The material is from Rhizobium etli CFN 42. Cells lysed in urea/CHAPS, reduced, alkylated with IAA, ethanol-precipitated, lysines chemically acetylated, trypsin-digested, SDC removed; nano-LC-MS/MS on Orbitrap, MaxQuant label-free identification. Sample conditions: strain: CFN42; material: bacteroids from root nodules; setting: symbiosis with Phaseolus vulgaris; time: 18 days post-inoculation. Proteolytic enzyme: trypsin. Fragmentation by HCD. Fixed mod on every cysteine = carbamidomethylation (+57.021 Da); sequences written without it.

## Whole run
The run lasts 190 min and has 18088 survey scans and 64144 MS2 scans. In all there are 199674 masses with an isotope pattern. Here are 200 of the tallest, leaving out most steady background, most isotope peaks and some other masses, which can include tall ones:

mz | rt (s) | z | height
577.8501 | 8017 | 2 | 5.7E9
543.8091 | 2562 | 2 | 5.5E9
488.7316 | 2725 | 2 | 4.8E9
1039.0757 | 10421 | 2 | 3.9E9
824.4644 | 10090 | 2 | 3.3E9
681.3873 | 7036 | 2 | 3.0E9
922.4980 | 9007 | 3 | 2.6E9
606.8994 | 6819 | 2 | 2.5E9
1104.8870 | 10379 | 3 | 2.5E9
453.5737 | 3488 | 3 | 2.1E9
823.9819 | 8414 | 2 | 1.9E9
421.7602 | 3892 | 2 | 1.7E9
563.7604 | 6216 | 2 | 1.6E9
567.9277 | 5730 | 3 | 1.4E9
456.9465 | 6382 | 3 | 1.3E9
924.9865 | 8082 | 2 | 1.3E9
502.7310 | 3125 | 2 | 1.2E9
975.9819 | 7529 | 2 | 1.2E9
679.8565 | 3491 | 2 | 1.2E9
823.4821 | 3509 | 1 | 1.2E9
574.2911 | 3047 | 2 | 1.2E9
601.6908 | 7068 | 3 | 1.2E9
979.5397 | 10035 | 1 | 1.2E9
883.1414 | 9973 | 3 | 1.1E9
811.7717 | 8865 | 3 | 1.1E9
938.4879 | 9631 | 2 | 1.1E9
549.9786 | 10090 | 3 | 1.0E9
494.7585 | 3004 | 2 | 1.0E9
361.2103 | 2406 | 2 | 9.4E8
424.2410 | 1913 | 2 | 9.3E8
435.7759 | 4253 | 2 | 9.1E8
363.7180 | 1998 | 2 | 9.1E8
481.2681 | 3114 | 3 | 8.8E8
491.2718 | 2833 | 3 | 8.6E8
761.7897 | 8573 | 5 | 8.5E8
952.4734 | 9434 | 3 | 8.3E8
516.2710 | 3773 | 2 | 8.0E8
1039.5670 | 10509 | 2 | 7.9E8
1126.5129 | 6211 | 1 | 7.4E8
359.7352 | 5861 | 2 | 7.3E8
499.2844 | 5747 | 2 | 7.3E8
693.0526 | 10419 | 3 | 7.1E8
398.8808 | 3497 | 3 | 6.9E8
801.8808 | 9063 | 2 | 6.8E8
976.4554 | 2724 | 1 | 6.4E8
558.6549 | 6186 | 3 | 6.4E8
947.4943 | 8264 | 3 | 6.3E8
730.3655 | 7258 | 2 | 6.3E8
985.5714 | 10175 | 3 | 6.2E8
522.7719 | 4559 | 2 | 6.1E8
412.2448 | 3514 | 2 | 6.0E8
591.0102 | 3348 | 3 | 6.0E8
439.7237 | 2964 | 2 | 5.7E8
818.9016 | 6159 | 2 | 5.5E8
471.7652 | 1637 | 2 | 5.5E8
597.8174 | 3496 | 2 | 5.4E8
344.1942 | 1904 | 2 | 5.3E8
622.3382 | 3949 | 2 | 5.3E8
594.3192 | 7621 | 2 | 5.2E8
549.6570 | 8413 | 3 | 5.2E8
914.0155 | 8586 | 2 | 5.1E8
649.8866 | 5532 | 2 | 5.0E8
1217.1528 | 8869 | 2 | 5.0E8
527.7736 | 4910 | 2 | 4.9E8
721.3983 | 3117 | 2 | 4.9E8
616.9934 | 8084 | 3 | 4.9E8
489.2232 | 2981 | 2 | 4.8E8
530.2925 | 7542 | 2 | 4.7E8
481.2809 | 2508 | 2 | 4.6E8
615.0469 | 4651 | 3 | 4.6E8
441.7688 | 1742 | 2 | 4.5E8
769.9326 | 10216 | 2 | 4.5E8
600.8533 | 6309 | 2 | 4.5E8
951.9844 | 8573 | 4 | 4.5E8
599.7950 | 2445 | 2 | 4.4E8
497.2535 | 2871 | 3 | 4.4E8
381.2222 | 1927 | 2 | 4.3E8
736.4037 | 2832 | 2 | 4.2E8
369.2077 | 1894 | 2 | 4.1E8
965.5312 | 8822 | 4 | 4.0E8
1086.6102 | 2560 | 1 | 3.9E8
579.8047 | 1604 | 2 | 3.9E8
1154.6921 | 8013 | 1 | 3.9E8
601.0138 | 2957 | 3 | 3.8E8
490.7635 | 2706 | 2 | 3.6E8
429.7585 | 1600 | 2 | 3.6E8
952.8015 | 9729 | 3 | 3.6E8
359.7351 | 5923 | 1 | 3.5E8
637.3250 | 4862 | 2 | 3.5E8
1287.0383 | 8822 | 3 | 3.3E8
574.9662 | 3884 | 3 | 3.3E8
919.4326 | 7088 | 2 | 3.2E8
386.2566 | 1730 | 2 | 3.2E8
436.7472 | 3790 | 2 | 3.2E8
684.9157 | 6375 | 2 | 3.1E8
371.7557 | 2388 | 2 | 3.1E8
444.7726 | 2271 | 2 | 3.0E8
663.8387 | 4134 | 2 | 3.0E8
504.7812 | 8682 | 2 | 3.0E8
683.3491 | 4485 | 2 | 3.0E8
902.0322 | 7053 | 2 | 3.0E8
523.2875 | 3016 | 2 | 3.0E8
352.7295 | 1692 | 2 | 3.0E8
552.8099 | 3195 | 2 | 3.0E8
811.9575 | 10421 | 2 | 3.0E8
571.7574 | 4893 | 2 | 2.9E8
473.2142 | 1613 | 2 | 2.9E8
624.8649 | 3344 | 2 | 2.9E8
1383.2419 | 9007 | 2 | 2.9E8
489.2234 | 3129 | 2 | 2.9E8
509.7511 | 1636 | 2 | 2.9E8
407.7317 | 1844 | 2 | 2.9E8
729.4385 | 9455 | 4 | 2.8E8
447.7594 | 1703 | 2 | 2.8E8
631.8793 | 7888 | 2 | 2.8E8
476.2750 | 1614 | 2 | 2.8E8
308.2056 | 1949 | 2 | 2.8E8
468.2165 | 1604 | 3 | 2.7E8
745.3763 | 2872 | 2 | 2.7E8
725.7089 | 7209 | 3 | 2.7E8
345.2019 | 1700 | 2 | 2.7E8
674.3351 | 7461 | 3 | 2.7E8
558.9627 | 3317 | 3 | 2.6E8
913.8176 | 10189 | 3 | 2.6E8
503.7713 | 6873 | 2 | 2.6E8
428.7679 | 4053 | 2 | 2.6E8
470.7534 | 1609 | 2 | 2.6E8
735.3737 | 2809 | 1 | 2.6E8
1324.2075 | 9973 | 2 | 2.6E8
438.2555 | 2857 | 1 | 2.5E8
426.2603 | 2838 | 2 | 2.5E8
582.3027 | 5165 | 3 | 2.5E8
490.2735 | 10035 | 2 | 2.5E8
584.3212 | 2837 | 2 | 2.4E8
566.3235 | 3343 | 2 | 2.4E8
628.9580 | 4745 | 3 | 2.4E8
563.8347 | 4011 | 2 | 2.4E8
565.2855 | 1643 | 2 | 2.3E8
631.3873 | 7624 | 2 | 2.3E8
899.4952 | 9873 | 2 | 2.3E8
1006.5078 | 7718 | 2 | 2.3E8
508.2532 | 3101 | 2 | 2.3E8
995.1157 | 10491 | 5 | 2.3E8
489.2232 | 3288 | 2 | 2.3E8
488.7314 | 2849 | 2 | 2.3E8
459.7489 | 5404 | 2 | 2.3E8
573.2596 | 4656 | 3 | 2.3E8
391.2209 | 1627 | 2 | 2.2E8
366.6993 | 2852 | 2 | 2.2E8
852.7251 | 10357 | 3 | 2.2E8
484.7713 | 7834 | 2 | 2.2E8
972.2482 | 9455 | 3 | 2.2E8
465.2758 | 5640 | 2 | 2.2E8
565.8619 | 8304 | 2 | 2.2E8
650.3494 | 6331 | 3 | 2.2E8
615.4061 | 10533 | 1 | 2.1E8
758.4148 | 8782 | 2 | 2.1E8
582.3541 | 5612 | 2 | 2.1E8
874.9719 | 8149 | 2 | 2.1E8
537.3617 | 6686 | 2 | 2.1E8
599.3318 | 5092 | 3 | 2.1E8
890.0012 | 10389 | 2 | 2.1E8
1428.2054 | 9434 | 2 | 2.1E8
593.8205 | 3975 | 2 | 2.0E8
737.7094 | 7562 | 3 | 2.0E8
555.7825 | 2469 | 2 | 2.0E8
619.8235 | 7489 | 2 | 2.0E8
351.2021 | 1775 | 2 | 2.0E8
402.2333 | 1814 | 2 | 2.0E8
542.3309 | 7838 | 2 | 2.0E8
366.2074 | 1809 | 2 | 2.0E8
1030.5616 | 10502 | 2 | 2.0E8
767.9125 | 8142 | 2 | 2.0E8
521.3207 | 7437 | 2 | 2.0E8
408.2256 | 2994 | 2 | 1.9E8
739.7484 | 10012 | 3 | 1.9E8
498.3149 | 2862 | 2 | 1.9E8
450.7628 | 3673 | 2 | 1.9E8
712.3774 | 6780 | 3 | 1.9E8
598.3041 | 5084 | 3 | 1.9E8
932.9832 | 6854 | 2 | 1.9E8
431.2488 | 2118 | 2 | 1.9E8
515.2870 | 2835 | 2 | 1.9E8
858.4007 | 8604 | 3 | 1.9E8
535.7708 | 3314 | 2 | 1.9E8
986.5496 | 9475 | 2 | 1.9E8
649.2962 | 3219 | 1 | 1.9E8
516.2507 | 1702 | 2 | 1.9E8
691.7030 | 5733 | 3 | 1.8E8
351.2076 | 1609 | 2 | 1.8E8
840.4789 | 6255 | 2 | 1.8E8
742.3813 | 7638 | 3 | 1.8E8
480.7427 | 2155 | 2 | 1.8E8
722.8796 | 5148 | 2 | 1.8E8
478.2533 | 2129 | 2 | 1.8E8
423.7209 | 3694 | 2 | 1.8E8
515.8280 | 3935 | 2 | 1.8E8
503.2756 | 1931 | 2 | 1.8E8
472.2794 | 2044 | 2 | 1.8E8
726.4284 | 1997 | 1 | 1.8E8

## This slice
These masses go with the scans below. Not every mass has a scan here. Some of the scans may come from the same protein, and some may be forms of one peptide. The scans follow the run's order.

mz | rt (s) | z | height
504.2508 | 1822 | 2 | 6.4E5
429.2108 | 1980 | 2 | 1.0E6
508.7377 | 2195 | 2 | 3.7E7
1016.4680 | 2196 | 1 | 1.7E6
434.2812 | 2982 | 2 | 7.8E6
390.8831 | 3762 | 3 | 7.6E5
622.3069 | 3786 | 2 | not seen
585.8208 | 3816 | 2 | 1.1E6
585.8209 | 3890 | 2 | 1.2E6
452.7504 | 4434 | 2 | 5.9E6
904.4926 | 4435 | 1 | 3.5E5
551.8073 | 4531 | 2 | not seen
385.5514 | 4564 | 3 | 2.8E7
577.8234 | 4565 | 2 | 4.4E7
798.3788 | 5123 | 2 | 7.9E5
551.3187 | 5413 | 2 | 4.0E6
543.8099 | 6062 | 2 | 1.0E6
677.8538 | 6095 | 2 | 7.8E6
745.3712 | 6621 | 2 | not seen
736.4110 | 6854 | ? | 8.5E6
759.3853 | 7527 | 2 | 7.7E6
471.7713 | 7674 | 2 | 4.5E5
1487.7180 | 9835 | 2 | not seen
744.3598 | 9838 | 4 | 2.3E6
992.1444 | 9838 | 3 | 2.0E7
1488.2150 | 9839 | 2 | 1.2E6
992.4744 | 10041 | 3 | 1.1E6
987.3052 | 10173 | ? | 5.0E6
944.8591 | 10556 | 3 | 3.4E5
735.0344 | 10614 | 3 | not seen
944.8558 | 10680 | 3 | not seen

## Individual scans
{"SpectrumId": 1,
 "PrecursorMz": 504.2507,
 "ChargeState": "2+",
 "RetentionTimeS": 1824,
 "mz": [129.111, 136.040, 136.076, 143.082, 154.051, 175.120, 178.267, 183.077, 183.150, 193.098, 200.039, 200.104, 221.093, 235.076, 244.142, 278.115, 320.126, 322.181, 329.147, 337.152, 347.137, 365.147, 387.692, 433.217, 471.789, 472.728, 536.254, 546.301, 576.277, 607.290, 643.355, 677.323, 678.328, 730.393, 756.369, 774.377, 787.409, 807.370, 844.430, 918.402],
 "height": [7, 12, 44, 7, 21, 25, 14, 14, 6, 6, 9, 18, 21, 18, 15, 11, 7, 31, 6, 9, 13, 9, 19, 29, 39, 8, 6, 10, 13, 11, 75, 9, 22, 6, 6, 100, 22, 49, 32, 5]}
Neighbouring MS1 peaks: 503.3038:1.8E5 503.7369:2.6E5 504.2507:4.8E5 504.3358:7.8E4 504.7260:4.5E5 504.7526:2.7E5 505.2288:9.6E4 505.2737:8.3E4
Match: YGGSPIGNSR, probability 99%
Source protein: Pyrophosphate--fructose 6-phosphate 1-phosphotransferase (pfk, Q2K6A6)
Fragment matches: 136.076 [imm Y], 175.120 [y1], 193.098 [a2], 221.093 [b2], 244.142 [y2-H2O], 278.115 [b3], 322.181 [y6++], 337.152 [a4], 347.137 [b4-H2O], 365.147 [b4], 433.217 [y4], 546.301 [y5], 643.355 [y6], 730.393 [y7], 787.409 [y8], 844.430 [y9]
Another precursor seems to contribute: AQEAAETMR/2 at m/z 503.74, with 200.104 [b2], 329.147 [b3], 536.254 [y4], 607.290 [y5], 678.328 [y6], 807.370 [y7]

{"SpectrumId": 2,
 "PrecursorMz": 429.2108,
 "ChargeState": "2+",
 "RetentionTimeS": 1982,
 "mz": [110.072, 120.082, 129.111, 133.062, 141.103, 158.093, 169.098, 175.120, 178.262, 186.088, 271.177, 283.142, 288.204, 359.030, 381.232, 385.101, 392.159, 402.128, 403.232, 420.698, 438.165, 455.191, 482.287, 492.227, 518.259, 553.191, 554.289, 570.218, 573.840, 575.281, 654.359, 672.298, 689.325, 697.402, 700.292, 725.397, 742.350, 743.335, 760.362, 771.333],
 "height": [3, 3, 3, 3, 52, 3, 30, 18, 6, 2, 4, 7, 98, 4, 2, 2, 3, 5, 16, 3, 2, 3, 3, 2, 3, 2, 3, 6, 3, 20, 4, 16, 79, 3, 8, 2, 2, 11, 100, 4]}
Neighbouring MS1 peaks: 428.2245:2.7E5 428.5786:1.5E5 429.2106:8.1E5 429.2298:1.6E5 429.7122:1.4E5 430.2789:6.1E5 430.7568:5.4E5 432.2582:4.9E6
Match: PANGDDLR, probability 99%
Source protein: Pyrophosphate--fructose 6-phosphate 1-phosphotransferase (pfk, Q2K6A6)
Fragment matches: 141.103 [a2], 158.093 [y1-NH3], 169.098 [b2], 175.120 [y1], 186.088 [internal AN], 271.177 [y2-NH3], 283.142 [b3], 288.204 [y2], 402.128 [internal NGDD], 403.232 [y3], 420.698 [p-NH3++], 438.165 [b5-NH3], 455.191 [b5], 518.259 [y4], 553.191 [b6-NH3], 570.218 [b6], 575.281 [y5], 672.298 [y6-NH3], 689.325 [y6], 742.350 [y7-H2O], 743.335 [y7-NH3], 760.362 [y7]

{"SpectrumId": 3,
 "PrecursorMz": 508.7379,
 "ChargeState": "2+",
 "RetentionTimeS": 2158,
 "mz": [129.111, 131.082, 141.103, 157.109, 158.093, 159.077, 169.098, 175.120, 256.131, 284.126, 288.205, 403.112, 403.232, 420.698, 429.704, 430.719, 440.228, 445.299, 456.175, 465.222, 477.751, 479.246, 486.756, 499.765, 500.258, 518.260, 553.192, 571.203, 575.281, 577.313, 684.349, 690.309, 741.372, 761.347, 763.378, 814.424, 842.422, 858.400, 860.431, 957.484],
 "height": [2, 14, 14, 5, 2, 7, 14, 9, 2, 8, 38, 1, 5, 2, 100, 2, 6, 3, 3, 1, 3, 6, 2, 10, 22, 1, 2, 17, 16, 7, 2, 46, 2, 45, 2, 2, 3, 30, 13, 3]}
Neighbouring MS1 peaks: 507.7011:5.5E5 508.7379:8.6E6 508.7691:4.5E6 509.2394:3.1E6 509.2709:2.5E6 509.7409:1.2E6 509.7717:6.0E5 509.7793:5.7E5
Compared with scan 2, the neutral mass is about 159.05 Da heavier. Shared peaks include scan 2's y1, y2, y3, y4 and y5.
Match: SAPAN(deam)GDDLR, probability 99%
Source protein: Pyrophosphate--fructose 6-phosphate 1-phosphotransferase (pfk, Q2K6A6)
Fragment matches: 131.082 [a2], 141.103 [internal AP-CO], 157.109 [y1-H2O], 158.093 [y1-NH3], 159.077 [b2], 169.098 [internal AP], 175.120 [y1], 256.131 [b3], 284.126 [internal PAN(deam)], 288.205 [y2], 403.112 [internal N(deam)GDD], 403.232 [y3], 420.698 [y8-H2O++], 429.704 [y8++], 456.175 [internal PAN(deam)GD], 465.222 [y9++], 518.260 [y4], 571.203 [internal PAN(deam)GDD], 575.281 [y5], 690.309 [y6], 761.347 [y7], 858.400 [y8]

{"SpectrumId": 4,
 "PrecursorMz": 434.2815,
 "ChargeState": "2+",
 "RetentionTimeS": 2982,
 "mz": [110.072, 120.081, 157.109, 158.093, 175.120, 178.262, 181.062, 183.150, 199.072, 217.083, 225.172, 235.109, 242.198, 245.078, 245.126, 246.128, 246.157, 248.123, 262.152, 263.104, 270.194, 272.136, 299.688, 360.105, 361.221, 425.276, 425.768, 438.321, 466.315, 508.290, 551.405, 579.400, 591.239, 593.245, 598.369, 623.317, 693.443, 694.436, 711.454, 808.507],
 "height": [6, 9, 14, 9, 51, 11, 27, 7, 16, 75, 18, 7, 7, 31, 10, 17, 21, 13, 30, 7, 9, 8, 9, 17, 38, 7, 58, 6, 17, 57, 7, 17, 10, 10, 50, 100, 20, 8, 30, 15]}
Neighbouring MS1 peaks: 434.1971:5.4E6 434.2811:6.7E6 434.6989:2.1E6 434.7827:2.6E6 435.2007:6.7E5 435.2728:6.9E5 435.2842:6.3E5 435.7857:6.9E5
Match: RLPVLNR, probability 99%
Source protein: Inosine-5`-monophosphate dehydrogenase protein (RHE_CH02435, Q2K7H3)
Fragment matches: 157.109 [y1-H2O], 158.093 [y1-NH3], 175.120 [y1], 242.198 [a2], 270.194 [b2], 272.136 [y2-NH3], 299.688 [y5++], 425.276 [p-H2O++], 425.768 [p-NH3++], 438.321 [a4], 466.315 [b4], 551.405 [a5], 579.400 [b5], 598.369 [y5], 693.443 [b6], 711.454 [y6]
Another precursor seems to contribute: DEDFVSR/2 at m/z 434.20, with 245.078 [b2], 262.152 [y2], 360.105 [b3], 361.221 [y3], 508.290 [y4], 623.317 [y5]

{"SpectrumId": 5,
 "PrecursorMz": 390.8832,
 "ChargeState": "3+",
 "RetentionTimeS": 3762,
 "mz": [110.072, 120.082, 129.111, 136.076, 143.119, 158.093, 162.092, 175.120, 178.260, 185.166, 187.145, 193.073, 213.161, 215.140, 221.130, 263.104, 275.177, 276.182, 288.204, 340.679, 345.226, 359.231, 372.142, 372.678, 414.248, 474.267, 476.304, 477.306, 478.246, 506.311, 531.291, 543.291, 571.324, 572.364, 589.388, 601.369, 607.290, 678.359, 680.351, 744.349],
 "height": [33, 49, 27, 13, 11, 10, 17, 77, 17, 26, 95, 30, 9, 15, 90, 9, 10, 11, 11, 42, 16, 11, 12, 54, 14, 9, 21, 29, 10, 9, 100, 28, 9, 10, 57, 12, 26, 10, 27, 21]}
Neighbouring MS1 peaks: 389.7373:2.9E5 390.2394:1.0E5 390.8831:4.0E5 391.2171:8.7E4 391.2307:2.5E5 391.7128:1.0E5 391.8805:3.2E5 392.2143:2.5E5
Match: TLVIHEVM(ox)GR, probability 99%
Source protein: Pyrophosphate--fructose 6-phosphate 1-phosphotransferase (pfk, Q2K6A6)
Fragment matches: 110.072 [imm H], 158.093 [y1-NH3], 175.120 [y1], 187.145 [a2], 215.140 [b2], 340.679 [y6-CH4SO++], 372.678 [y6++], 414.248 [y4-CH4SO], 478.246 [y4], 543.291 [y5-CH4SO], 607.290 [y5], 680.351 [y6-CH4SO], 744.349 [y6]

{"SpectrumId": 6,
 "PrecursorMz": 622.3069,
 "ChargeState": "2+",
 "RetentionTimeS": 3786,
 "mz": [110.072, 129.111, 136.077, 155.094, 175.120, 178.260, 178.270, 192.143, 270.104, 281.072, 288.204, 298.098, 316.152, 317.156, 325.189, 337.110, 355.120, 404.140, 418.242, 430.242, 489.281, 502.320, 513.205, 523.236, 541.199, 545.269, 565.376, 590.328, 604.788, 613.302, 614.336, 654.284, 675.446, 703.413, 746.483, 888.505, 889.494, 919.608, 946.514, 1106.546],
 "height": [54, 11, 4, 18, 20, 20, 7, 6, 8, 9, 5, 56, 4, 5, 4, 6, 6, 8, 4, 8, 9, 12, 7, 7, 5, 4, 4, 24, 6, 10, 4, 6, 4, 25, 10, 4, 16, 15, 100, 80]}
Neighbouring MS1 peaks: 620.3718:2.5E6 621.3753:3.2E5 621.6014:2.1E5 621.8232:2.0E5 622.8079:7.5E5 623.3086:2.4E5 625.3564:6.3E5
Match: HCGWLTAATAR, probability 99%
Source protein: Pyrophosphate--fructose 6-phosphate 1-phosphotransferase (pfk, Q2K6A6)
Fragment matches: 110.072 [imm H], 175.120 [y1], 270.104 [a2], 298.098 [b2], 337.110 [b3-H2O], 355.120 [b3], 404.140 [internal CGW], 418.242 [y4], 489.281 [y5], 513.205 [a4], 541.199 [b4], 545.269 [y10-NH3++], 590.328 [y6], 613.302 [p-H2O++], 654.284 [b5], 703.413 [y7], 889.494 [y8], 946.514 [y9], 1106.546 [y10]

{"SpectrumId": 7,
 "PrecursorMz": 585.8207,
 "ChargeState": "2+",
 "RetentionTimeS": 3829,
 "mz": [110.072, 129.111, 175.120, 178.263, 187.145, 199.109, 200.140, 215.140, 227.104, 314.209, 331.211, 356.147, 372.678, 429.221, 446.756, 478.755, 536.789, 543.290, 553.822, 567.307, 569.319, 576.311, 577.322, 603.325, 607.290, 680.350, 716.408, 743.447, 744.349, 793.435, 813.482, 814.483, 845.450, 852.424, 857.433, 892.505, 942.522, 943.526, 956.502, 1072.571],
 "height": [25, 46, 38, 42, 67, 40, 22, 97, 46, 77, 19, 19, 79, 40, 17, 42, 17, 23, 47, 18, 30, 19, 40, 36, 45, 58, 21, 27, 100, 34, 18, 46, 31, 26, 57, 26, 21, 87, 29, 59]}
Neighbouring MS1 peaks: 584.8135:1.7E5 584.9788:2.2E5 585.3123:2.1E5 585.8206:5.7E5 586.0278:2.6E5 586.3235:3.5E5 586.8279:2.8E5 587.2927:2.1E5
Same neutral mass as scan 5, at another charge. The peaks in common include scan 5's b2, y1, y5, y6 and y6++.
Match: TLVIHEVM(ox)GR, probability 99%
Source protein: Pyrophosphate--fructose 6-phosphate 1-phosphotransferase (pfk, Q2K6A6)
Fragment matches: 110.072 [imm H], 175.120 [y1], 187.145 [a2], 215.140 [b2], 314.209 [b3], 372.678 [y6++], 429.221 [y7++], 446.756 [y8-CH4SO++], 478.755 [y8++], 543.290 [y5-CH4SO], 553.822 [p-CH4SO++], 607.290 [y5], 680.350 [y6-CH4SO], 744.349 [y6], 793.435 [y7-CH4SO], 857.433 [y7], 892.505 [y8-CH4SO], 956.502 [y8]

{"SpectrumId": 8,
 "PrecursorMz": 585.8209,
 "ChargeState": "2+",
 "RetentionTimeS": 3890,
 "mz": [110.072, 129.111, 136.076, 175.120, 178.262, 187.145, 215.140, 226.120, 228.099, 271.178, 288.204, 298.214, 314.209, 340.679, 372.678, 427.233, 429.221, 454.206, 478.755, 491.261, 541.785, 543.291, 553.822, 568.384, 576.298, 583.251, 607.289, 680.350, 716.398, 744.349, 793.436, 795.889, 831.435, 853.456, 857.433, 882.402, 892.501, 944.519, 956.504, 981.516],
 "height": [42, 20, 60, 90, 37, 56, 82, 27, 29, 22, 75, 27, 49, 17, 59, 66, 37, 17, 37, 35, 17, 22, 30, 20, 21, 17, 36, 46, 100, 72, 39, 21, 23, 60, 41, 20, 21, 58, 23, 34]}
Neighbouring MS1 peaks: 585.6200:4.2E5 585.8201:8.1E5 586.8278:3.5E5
Same precursor as scan 7. The peaks in common include that scan's y1, y5, y6, y6++, y7, y7++, y8 and y8++.
Match: TLVIHEVM(ox)GR, probability 99%
Source protein: Pyrophosphate--fructose 6-phosphate 1-phosphotransferase (pfk, Q2K6A6)
Fragment matches: 110.072 [imm H], 175.120 [y1], 187.145 [a2], 215.140 [b2], 314.209 [b3], 340.679 [y6-CH4SO++], 372.678 [y6++], 429.221 [y7++], 478.755 [y8++], 543.291 [y5-CH4SO], 553.822 [p-CH4SO++], 607.289 [y5], 680.350 [y6-CH4SO], 744.349 [y6], 793.436 [y7-CH4SO], 857.433 [y7], 892.501 [y8-CH4SO], 956.504 [y8]

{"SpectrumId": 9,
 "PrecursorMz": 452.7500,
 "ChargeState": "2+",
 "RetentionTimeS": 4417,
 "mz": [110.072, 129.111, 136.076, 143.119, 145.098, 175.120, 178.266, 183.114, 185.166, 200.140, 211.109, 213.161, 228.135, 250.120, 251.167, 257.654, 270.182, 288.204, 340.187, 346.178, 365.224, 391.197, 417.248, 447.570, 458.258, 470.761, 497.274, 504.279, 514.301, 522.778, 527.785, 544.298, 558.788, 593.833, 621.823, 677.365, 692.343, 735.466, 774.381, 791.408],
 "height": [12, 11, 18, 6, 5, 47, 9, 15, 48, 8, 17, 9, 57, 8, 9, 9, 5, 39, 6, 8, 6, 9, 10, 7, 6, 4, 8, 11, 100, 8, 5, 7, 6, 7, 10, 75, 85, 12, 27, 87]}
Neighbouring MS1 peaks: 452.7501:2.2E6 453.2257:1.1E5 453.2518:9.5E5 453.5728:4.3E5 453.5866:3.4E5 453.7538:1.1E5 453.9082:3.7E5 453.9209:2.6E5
Match: INYPEIR, probability 90%
Fragment matches: 136.076 [imm Y], 175.120 [y1], 200.140 [a2], 211.109 [b2-NH3], 228.135 [b2], 257.654 [y4++], 288.204 [y2], 340.187 [internal PEI], 391.197 [b3], 417.248 [y3], 497.274 [y4-NH3], 514.301 [y4], 677.365 [y5], 774.381 [y6-NH3], 791.408 [y6]

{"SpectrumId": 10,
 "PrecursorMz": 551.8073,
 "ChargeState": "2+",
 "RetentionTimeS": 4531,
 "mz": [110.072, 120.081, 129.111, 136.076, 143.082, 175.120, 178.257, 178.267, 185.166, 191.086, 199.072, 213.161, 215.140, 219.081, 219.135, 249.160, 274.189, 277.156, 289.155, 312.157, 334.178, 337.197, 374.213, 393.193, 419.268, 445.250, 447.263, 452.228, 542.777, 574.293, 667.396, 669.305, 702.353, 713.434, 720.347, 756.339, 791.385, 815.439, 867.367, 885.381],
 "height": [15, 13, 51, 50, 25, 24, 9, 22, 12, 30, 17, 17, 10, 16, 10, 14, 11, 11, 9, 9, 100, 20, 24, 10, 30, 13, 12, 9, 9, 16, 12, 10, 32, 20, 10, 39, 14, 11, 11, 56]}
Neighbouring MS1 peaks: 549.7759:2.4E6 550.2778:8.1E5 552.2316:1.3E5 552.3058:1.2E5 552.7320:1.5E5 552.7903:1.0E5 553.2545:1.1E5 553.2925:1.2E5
Match: VLVAGLGNM(ox)GR, probability 90%
Source protein: Probable oxidoreductase protein (RHE_CH02895, Q2K673)
Fragment matches: 175.120 [y1], 185.166 [a2], 213.161 [b2], 720.347 [y7], 791.385 [y8]

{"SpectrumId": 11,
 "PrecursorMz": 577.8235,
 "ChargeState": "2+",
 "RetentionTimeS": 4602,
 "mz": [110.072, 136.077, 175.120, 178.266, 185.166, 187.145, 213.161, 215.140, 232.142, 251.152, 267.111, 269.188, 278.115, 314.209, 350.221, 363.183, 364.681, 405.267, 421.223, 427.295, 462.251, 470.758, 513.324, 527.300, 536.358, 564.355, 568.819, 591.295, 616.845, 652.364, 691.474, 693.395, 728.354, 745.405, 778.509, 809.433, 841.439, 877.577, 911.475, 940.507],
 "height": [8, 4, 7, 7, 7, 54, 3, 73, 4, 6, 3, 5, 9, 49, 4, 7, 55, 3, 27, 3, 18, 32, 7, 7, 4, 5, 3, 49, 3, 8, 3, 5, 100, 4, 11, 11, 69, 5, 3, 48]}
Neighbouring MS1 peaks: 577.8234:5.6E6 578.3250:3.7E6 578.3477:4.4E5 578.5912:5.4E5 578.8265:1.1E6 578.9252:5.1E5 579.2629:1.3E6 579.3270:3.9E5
Relative to scan 7, the neutral mass is about 15.99 Da lighter. Recurring here: scan 7's b2, b3 and y1. Shifted by that mass, divided by the ion's charge: scan 7's y5 to 591.295, y6 to 728.354, y6++ to 364.681, y7 to 841.439, y7++ to 421.223.
Match: TLVIHEVMGR, probability 99%
Source protein: Pyrophosphate--fructose 6-phosphate 1-phosphotransferase (pfk, Q2K6A6)
Fragment matches: 110.072 [imm H], 175.120 [y1], 185.166 [internal LV-CO], 187.145 [a2], 213.161 [internal LV], 215.140 [b2], 232.142 [y2], 251.152 [internal IH], 267.111 [internal HE], 314.209 [b3], 350.221 [internal VIH], 363.183 [y3], 364.681 [y6++], 421.223 [y7++], 427.295 [b4], 462.251 [y4], 470.758 [y8++], 527.300 [y9++], 536.358 [a5], 564.355 [b5], 568.819 [p-H2O++], 591.295 [y5], 693.395 [b6], 728.354 [y6], 841.439 [y7], 940.507 [y8]

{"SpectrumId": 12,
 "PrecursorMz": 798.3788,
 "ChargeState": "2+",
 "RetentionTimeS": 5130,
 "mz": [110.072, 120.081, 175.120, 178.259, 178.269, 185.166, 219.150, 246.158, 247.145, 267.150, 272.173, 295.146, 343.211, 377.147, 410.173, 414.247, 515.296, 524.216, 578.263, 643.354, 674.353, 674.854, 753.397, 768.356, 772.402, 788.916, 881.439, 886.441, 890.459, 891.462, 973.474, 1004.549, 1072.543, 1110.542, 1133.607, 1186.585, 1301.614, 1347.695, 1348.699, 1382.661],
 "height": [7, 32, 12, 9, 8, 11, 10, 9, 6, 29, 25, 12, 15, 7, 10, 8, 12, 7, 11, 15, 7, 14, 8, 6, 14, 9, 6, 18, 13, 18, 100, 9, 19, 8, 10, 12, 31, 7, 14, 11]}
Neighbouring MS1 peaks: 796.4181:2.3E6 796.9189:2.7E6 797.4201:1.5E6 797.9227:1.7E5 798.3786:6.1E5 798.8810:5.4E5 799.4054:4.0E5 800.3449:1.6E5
Match: FFDNVSNEQTAAPR, probability 99%
Source protein: Pyrophosphate--fructose 6-phosphate 1-phosphotransferase (pfk, Q2K6A6)
Fragment matches: 120.081 [imm F], 175.120 [y1], 267.150 [a2], 272.173 [y2], 295.146 [b2], 343.211 [y3], 377.147 [internal FDN], 410.173 [b3], 414.247 [y4], 515.296 [y5], 524.216 [b4], 643.354 [y6], 772.402 [y7], 886.441 [y8], 973.474 [y9], 1072.543 [y10], 1186.585 [y11], 1301.614 [y12]

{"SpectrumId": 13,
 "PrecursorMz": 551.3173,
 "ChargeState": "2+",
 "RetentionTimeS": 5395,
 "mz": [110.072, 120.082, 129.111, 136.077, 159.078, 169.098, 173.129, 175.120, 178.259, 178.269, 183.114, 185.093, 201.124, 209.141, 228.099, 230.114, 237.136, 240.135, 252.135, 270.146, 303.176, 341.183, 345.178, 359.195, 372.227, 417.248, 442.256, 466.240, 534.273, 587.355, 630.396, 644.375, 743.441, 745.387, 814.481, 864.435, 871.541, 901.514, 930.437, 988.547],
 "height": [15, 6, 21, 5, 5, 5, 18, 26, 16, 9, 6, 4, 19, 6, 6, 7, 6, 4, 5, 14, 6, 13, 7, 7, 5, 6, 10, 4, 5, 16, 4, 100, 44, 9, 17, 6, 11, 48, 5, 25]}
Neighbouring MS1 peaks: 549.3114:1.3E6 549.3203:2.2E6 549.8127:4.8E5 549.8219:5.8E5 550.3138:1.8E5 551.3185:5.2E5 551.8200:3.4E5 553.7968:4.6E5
Match: LSSAVGGLIER, probability 99%
Source protein: Pyrophosphate--fructose 6-phosphate 1-phosphotransferase (pfk, Q2K6A6)
Fragment matches: 159.078 [internal SA], 173.129 [a2], 175.120 [y1], 183.114 [b2-H2O], 201.124 [b2], 270.146 [b3-H2O], 341.183 [b4-H2O], 345.178 [internal SSAV], 359.195 [b4], 372.227 [y7++], 417.248 [y3], 442.256 [y9-H2O++], 587.355 [y5], 644.375 [y6], 743.441 [y7], 814.481 [y8], 901.514 [y9], 988.547 [y10]

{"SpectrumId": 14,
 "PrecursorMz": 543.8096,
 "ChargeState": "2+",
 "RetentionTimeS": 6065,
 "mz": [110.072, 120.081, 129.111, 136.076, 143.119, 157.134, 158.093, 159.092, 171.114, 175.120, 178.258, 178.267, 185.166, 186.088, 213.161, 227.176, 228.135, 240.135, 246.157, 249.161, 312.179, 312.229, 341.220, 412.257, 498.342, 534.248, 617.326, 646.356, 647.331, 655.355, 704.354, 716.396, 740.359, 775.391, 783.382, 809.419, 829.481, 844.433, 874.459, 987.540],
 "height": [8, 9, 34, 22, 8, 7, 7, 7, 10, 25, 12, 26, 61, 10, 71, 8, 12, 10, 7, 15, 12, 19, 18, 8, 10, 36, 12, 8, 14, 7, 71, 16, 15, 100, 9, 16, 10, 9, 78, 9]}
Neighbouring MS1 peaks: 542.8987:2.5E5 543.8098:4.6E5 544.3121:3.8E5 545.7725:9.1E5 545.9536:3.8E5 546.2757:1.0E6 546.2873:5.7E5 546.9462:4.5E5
Compared with scan 10, this peptide measures about 16.00 Da lighter. The peaks in common include that scan's b2 and y1. Shifted by that mass: that scan's y7 to 704.354, y8 to 775.391.
Match: VLVAGLGNMGR, probability 99%
Source protein: Probable oxidoreductase protein (RHE_CH02895, Q2K673)
Fragment matches: 143.119 [internal VA-CO], 158.093 [y1-NH3], 171.114 [internal VA], 175.120 [y1], 185.166 [a2], 213.161 [b2], 228.135 [internal VAG], 312.229 [b3], 341.220 [internal LVAG], 534.248 [y5], 647.331 [y6], 704.354 [y7], 775.391 [y8], 874.459 [y9], 987.540 [y10]

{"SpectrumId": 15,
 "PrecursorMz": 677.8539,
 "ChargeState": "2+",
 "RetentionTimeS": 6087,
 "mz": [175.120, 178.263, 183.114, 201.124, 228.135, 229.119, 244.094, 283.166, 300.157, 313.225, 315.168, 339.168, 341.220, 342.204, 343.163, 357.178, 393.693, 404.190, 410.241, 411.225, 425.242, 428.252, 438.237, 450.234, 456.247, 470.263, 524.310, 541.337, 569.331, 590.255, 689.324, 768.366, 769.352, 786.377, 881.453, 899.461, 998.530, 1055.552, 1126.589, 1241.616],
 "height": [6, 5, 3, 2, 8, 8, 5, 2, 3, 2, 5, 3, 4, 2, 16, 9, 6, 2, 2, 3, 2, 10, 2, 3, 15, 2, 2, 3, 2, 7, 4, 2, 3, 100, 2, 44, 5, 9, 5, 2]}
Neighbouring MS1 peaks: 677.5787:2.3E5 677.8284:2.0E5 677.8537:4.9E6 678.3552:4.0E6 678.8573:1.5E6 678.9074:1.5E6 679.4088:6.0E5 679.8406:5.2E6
Match: LDAGVLPVGENDR, probability 99%
Source protein: Inosine-5`-monophosphate dehydrogenase protein (RHE_CH02435, Q2K7H3)
Fragment matches: 175.120 [y1], 201.124 [a2], 228.135 [internal AGV], 229.119 [b2], 244.094 [internal EN], 300.157 [b3], 339.168 [b4-H2O], 341.220 [internal AGVL], 343.163 [internal DAGV], 357.178 [b4], 393.693 [y7++], 404.190 [y3], 428.252 [a5], 438.237 [b5-H2O], 450.234 [y8++], 456.247 [b5], 541.337 [a6], 569.331 [b6], 590.255 [y5], 689.324 [y6], 768.366 [y7-H2O], 769.352 [y7-NH3], 786.377 [y7], 881.453 [y8-H2O], 899.461 [y8], 998.530 [y9], 1055.552 [y10], 1126.589 [y11], 1241.616 [y12]

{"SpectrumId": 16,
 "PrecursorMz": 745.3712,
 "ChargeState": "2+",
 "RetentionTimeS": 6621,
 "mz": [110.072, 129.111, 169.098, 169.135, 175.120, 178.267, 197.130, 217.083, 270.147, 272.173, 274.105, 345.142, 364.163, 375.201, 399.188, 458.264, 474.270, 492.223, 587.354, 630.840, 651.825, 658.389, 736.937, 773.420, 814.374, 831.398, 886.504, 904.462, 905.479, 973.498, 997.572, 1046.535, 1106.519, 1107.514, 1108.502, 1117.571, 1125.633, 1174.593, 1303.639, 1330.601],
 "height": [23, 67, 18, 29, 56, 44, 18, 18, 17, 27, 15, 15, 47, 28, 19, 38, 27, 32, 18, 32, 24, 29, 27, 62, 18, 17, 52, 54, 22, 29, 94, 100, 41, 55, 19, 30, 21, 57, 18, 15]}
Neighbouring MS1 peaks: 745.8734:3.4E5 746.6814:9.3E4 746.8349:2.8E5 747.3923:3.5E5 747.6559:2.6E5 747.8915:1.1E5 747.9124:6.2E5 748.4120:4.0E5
Match: VSEGACLDAIVAER, probability 99%
Source protein: Pyrophosphate--fructose 6-phosphate 1-phosphotransferase (pfk, Q2K6A6)
Fragment matches: 169.098 [b2-H2O], 175.120 [y1], 274.105 [internal SEG], 345.142 [internal SEGA], 375.201 [y3], 474.270 [y4], 587.354 [y5], 658.389 [y6], 773.420 [y7], 886.504 [y8], 1046.535 [y9], 1117.571 [y10], 1174.593 [y11], 1303.639 [y12]

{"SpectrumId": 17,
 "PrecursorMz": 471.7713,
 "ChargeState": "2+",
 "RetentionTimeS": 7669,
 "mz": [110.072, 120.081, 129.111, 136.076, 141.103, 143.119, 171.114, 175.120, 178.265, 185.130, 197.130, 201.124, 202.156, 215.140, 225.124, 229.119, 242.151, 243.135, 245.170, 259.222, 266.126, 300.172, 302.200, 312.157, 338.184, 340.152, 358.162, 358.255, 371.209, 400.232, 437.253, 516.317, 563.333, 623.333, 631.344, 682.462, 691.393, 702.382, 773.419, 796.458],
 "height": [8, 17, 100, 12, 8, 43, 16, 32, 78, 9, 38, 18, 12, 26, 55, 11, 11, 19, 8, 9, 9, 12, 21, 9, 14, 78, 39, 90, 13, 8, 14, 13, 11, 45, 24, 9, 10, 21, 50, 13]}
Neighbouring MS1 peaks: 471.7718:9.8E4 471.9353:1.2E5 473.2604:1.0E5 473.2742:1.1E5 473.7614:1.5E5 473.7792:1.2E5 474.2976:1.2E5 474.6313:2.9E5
Match: none found

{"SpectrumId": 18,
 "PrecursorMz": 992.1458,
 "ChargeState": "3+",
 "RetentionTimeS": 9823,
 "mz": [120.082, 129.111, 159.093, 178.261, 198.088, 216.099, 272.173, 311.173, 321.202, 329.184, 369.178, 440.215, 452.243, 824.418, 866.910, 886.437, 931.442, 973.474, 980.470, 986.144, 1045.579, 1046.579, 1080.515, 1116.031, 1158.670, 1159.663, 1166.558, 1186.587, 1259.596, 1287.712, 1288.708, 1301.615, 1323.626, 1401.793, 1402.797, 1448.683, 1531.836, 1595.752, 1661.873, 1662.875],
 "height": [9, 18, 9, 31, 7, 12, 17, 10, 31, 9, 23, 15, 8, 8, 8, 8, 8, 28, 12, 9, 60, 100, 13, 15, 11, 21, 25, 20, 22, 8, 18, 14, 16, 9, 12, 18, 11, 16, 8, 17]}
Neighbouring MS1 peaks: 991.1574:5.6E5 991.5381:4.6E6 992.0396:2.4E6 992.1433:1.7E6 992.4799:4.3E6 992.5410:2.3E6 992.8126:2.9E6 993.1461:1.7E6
Against scan 12, this peptide measures about 1378.67 Da heavier. Shared peaks include that scan's y2, y9, y11 and y12.
Match: QSLGAWTAAEVGAHFFDNVSNEQTAAPR, probability 99%
Source protein: Pyrophosphate--fructose 6-phosphate 1-phosphotransferase (pfk, Q2K6A6)
Fragment matches: 120.082 [imm F], 159.093 [imm W], 198.088 [b2-H2O], 216.099 [b2], 272.173 [y2], 311.173 [b3-H2O], 329.184 [b3], 369.178 [b4-NH3], 440.215 [b5-NH3], 866.910 [y15++], 973.474 [y9], 980.470 [y18++], 986.144 [p-H2O+++], 1080.515 [y20++], 1116.031 [y21++], 1186.587 [y11], 1259.596 [y23++], 1301.615 [y12], 1323.626 [y25++], 1448.683 [y13], 1595.752 [y14]

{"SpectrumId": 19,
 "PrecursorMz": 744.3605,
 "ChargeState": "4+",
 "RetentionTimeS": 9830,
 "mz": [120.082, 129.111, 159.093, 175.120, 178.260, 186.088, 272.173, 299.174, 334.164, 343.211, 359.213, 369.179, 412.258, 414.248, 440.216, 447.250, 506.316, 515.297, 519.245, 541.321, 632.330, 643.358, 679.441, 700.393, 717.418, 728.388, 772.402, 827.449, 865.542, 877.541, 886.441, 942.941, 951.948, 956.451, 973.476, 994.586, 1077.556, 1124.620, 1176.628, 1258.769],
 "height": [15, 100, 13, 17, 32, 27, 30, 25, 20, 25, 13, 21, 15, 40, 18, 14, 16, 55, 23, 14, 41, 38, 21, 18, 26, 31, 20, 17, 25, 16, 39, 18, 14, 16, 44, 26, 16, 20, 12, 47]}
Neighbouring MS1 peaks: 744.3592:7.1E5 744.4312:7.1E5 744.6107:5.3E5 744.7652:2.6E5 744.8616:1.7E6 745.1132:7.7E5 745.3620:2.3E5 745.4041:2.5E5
Against scan 12, the neutral mass is about 1378.67 Da heavier. Recurring here: scan 12's y1, y2, y3, y4, y5, y6, y7 and y9.
Match: QSLGAWTAAEVGAHFFDNVSNEQTAAPR, probability 90%
Source protein: Pyrophosphate--fructose 6-phosphate 1-phosphotransferase (pfk, Q2K6A6)
Fragment matches: 120.082 [imm F], 159.093 [imm W], 175.120 [y1], 272.173 [y2], 343.211 [y3], 369.179 [b4-NH3], 414.248 [y4], 440.216 [b5-NH3], 515.297 [y5], 643.358 [y6], 772.402 [y7], 886.441 [b9], 942.941 [b18-H2O++], 951.948 [b18++], 956.451 [y9-NH3], 973.476 [y9]

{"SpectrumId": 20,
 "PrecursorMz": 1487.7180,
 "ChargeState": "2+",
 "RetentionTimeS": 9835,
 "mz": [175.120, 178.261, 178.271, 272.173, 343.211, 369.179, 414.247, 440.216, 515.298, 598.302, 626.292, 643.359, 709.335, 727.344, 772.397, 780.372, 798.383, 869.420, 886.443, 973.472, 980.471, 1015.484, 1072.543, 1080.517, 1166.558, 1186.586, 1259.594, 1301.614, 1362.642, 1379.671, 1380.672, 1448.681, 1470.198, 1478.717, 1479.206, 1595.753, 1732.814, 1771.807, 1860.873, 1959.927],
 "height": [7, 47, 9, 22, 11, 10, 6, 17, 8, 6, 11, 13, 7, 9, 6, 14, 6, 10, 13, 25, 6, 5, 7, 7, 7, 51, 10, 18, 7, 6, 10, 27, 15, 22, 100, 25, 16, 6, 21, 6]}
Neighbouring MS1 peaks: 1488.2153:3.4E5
Same neutral mass as scan 18, in a different charge state and at about the same time. Recurring here: that scan's y9, y11, y12, y13, y14, y18++, y20++ and y23++.
Match: QSLGAWTAAEVGAHFFDNVSNEQTAAPR, probability 99%
Source protein: Pyrophosphate--fructose 6-phosphate 1-phosphotransferase (pfk, Q2K6A6)
Fragment matches: 175.120 [y1], 272.173 [y2], 343.211 [y3], 369.179 [b4-NH3], 414.247 [y4], 440.216 [b5-NH3], 515.298 [y5], 626.292 [b6-NH3], 643.359 [y6], 727.344 [b7-NH3], 772.397 [y7], 798.383 [y14++], 869.420 [b9-NH3], 886.443 [b9], 973.472 [y9], 980.471 [y18++], 1015.484 [b10], 1072.543 [y10], 1080.517 [y20++], 1186.586 [y11], 1259.594 [y23++], 1301.614 [y12], 1362.642 [b14-NH3], 1379.671 [b14], 1380.672 [b14 iso1], 1448.681 [y13], 1478.717 [p-H2O++], 1479.206 [p-NH3++], 1595.753 [y14], 1732.814 [y15], 1771.807 [b17-NH3], 1860.873 [y17], 1959.927 [y18]

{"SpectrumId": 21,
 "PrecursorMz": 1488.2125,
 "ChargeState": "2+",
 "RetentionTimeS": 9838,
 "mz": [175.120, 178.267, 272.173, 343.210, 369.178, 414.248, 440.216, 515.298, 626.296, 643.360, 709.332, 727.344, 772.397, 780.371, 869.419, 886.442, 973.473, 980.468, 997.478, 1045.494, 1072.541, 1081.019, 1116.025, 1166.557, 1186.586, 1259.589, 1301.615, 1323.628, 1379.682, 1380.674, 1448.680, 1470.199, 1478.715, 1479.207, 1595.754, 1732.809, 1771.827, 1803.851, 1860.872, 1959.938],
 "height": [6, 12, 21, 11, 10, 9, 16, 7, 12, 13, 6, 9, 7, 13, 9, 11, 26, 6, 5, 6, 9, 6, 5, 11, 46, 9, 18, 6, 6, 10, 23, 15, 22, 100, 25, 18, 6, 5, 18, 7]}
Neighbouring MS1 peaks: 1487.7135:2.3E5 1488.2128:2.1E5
Match: QSLGAWTAAEVGAHFFDNVSNEQTAAPR at M+1, probability 98%
Source protein: Pyrophosphate--fructose 6-phosphate 1-phosphotransferase (pfk, Q2K6A6)
Fragment matches: 175.120 [y1], 272.173 [y2], 343.210 [y3], 369.178 [b4-NH3], 414.248 [y4], 440.216 [b5-NH3], 515.298 [y5], 626.296 [b6-NH3], 643.360 [y6], 727.344 [b7-NH3], 772.397 [y7], 869.419 [b9-NH3], 886.442 [b9], 973.473 [y9], 980.468 [y18++], 997.478 [b10-H2O], 1072.541 [y10], 1116.025 [y21++], 1186.586 [y11], 1259.589 [y23++], 1301.615 [y12], 1323.628 [y25++], 1379.682 [b14], 1380.674 [b14 iso1], 1448.680 [y13], 1478.715 [p-H2O++], 1479.207 [p-NH3++], 1595.754 [y14], 1732.809 [y15], 1771.827 [b17-NH3], 1803.851 [y16], 1860.872 [y17], 1959.938 [y18]

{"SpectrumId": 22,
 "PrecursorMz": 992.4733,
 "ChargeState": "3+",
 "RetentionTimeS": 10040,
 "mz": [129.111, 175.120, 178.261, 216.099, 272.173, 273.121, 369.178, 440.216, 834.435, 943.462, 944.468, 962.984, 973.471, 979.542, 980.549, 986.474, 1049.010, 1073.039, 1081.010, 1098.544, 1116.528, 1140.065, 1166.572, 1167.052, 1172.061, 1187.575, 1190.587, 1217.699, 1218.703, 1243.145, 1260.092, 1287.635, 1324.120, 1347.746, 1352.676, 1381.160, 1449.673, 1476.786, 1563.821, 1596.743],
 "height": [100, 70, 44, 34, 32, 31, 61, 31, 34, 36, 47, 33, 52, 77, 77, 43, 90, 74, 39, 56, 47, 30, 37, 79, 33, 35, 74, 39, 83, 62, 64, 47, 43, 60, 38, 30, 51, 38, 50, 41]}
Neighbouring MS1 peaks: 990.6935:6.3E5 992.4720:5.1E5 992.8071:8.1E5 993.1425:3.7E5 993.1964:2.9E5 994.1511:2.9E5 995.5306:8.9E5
Against scan 20, this peptide measures about 0.98 Da heavier. The peaks in common include scan 20's y1, y2 and y9. Moved by the same mass, divided by the ion's charge: that scan's y11 to 1187.575, y13 to 1449.673, y14 to 1596.743, y20++ to 1081.010, y23++ to 1260.092.
Match: QSLGAWTAAEVGAHFFDN(deam)VSNEQTAAPR, probability 85%
Source protein: Pyrophosphate--fructose 6-phosphate 1-phosphotransferase (pfk, Q2K6A6)
Fragment matches: 175.120 [y1], 216.099 [b2], 272.173 [y2], 369.178 [b4-NH3], 440.216 [b5-NH3], 973.471 [y9], 986.474 [p-H2O+++], 1081.010 [y20++], 1116.528 [y21++], 1167.052 [y22++], 1187.575 [y11], 1260.092 [y23++], 1324.120 [y25++], 1449.673 [y13], 1596.743 [y14]

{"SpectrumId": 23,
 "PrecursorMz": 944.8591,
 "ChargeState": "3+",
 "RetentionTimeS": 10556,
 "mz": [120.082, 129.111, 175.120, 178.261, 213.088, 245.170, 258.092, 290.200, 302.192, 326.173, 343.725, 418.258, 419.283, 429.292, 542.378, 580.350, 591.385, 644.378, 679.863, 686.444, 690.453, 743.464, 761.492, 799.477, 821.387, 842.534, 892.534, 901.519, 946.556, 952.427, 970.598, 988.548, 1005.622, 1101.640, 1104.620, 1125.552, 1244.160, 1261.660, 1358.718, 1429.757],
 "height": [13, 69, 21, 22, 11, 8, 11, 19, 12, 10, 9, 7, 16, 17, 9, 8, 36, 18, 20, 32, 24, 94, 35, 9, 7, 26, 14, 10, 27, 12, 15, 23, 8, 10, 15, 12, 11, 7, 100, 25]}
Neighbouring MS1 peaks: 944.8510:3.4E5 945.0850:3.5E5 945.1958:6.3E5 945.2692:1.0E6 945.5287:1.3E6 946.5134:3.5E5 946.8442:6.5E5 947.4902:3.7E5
Match: MAKQKVAMLTAGGLAPCLSSAVGGLIER at M+3, probability 90%
Source protein: Pyrophosphate--fructose 6-phosphate 1-phosphotransferase (pfk, Q2K6A6)
Fragment matches: 175.120 [y1], 644.378 [y6], 679.863 [y13++], 901.519 [y9], 988.548 [y10], 1101.640 [y11], 1261.660 [y12], 1358.718 [y13], 1429.757 [y14]

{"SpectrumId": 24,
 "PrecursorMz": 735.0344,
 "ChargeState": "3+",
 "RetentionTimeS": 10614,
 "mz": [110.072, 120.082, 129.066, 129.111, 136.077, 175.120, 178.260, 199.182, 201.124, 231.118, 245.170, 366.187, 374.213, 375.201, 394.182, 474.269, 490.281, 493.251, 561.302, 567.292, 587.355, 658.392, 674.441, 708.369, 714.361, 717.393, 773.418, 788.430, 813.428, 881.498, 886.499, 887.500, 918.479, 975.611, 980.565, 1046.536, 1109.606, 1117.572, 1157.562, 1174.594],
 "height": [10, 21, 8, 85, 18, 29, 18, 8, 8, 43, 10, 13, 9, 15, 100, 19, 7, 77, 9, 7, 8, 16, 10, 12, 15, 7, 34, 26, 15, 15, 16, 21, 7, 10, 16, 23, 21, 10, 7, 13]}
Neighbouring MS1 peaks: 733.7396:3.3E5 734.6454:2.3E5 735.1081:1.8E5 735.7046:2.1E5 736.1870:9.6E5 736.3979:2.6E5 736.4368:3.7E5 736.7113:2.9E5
Compared with scan 16, this peptide measures about 713.35 Da heavier. Shared peaks include scan 16's y4, y5, y6, y7, y8, y9, y10 and y11.
Match: TGHATVFVSEGACLDAIVAER, probability 99%
Source protein: Pyrophosphate--fructose 6-phosphate 1-phosphotransferase (pfk, Q2K6A6)
Fragment matches: 110.072 [imm H], 120.082 [imm F], 175.120 [y1], 375.201 [y3], 474.269 [y4], 567.292 [b6], 587.355 [y5], 658.392 [y6], 714.361 [b7], 773.418 [y7], 813.428 [b8], 886.499 [y8], 1046.536 [y9], 1117.572 [y10], 1157.562 [b12], 1174.594 [y11]

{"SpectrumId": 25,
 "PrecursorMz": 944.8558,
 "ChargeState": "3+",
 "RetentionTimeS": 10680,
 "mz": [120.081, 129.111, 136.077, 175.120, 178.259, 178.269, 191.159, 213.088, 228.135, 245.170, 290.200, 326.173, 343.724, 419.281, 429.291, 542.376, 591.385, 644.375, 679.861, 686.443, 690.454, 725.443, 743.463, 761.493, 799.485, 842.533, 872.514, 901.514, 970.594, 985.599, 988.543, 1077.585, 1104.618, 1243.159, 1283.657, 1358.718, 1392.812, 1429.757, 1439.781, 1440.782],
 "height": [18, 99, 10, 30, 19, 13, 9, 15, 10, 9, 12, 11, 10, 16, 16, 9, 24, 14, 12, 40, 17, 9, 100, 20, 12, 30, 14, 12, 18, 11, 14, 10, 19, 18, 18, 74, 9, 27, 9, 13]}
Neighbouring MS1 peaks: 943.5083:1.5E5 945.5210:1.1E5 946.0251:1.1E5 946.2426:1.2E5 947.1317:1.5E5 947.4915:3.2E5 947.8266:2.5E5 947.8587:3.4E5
Match: MAKQKVAMLTAGGLAPCLSSAVGGLIER at M+3, probability 60%
Source protein: Pyrophosphate--fructose 6-phosphate 1-phosphotransferase (pfk, Q2K6A6), if the peptide is right
Fragment matches: 175.120 [y1], 228.135 [internal GGL], 644.375 [y6], 679.861 [y13++], 901.514 [y9], 988.543 [y10], 1358.718 [y13], 1429.757 [y14]

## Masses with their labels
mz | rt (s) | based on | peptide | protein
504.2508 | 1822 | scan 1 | YGGSPIGNSR | pfk
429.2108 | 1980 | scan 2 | PANGDDLR | pfk
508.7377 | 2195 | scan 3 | SAPAN(deam)GDDLR | pfk
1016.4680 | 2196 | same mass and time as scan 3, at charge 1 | SAPAN(deam)GDDLR | pfk
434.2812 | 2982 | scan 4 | RLPVLNR | Inosine-5`-monophosphate dehydrogenase protein (Q2K7H3)
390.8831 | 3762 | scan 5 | TLVIHEVM(ox)GR | pfk
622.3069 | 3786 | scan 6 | HCGWLTAATAR | pfk
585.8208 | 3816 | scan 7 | TLVIHEVM(ox)GR | pfk
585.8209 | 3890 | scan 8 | TLVIHEVM(ox)GR | pfk
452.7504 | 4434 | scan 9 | INYPEIR | -
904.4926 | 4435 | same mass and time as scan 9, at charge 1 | INYPEIR | -
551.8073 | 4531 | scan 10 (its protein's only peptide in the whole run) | VLVAGLGNM(ox)GR | Probable oxidoreductase protein (Q2K673) (rests on one peptide)
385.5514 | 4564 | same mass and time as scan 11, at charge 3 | TLVIHEVMGR | pfk
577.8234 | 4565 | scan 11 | TLVIHEVMGR | pfk
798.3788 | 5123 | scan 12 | FFDNVSNEQTAAPR | pfk
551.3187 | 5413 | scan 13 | LSSAVGGLIER | pfk
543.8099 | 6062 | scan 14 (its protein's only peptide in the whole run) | VLVAGLGNMGR | Probable oxidoreductase protein (Q2K673) (rests on one peptide)
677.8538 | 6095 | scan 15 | LDAGVLPVGENDR | Inosine-5`-monophosphate dehydrogenase protein (Q2K7H3)
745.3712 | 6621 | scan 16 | VSEGACLDAIVAER | pfk
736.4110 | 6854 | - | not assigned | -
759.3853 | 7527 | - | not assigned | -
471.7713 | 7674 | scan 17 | not assigned | -
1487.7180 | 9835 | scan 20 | QSLGAWTAAEVGAHFFDNVSNEQTAAPR | pfk
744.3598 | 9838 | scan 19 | QSLGAWTAAEVGAHFFDNVSNEQTAAPR | pfk
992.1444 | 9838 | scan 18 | QSLGAWTAAEVGAHFFDNVSNEQTAAPR | pfk
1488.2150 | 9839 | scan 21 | QSLGAWTAAEVGAHFFDNVSNEQTAAPR at M+1 | pfk
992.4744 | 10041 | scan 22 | QSLGAWTAAEVGAHFFDN(deam)VSNEQTAAPR | pfk
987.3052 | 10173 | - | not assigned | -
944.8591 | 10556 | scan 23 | MAKQKVAMLTAGGLAPCLSSAVGGLIER at M+3 | pfk
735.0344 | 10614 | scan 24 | TGHATVFVSEGACLDAIVAER | pfk
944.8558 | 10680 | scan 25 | MAKQKVAMLTAGGLAPCLSSAVGGLIER at M+3 (uncertain) | pfk, if the peptide is right

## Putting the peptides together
- Scans 1, 2, 3, 5, 6, 7, 8, 11, 12, 13, 16, 18, 19, 20, 21, 22, 23 and 24: 11 peptides of Pyrophosphate--fructose 6-phosphate 1-phosphotransferase (pfk, Q2K6A6). These scans cover residues 1-28, 70-79, 160-208, 258-278 and 328-337 of its 403 residues. Scan 25 may belong here too.
- Scans 4 and 15: 2 peptides of Inosine-5`-monophosphate dehydrogenase protein (RHE_CH02435, Q2K7H3). These scans cover residues 30-42 and 98-104 of its 145 residues.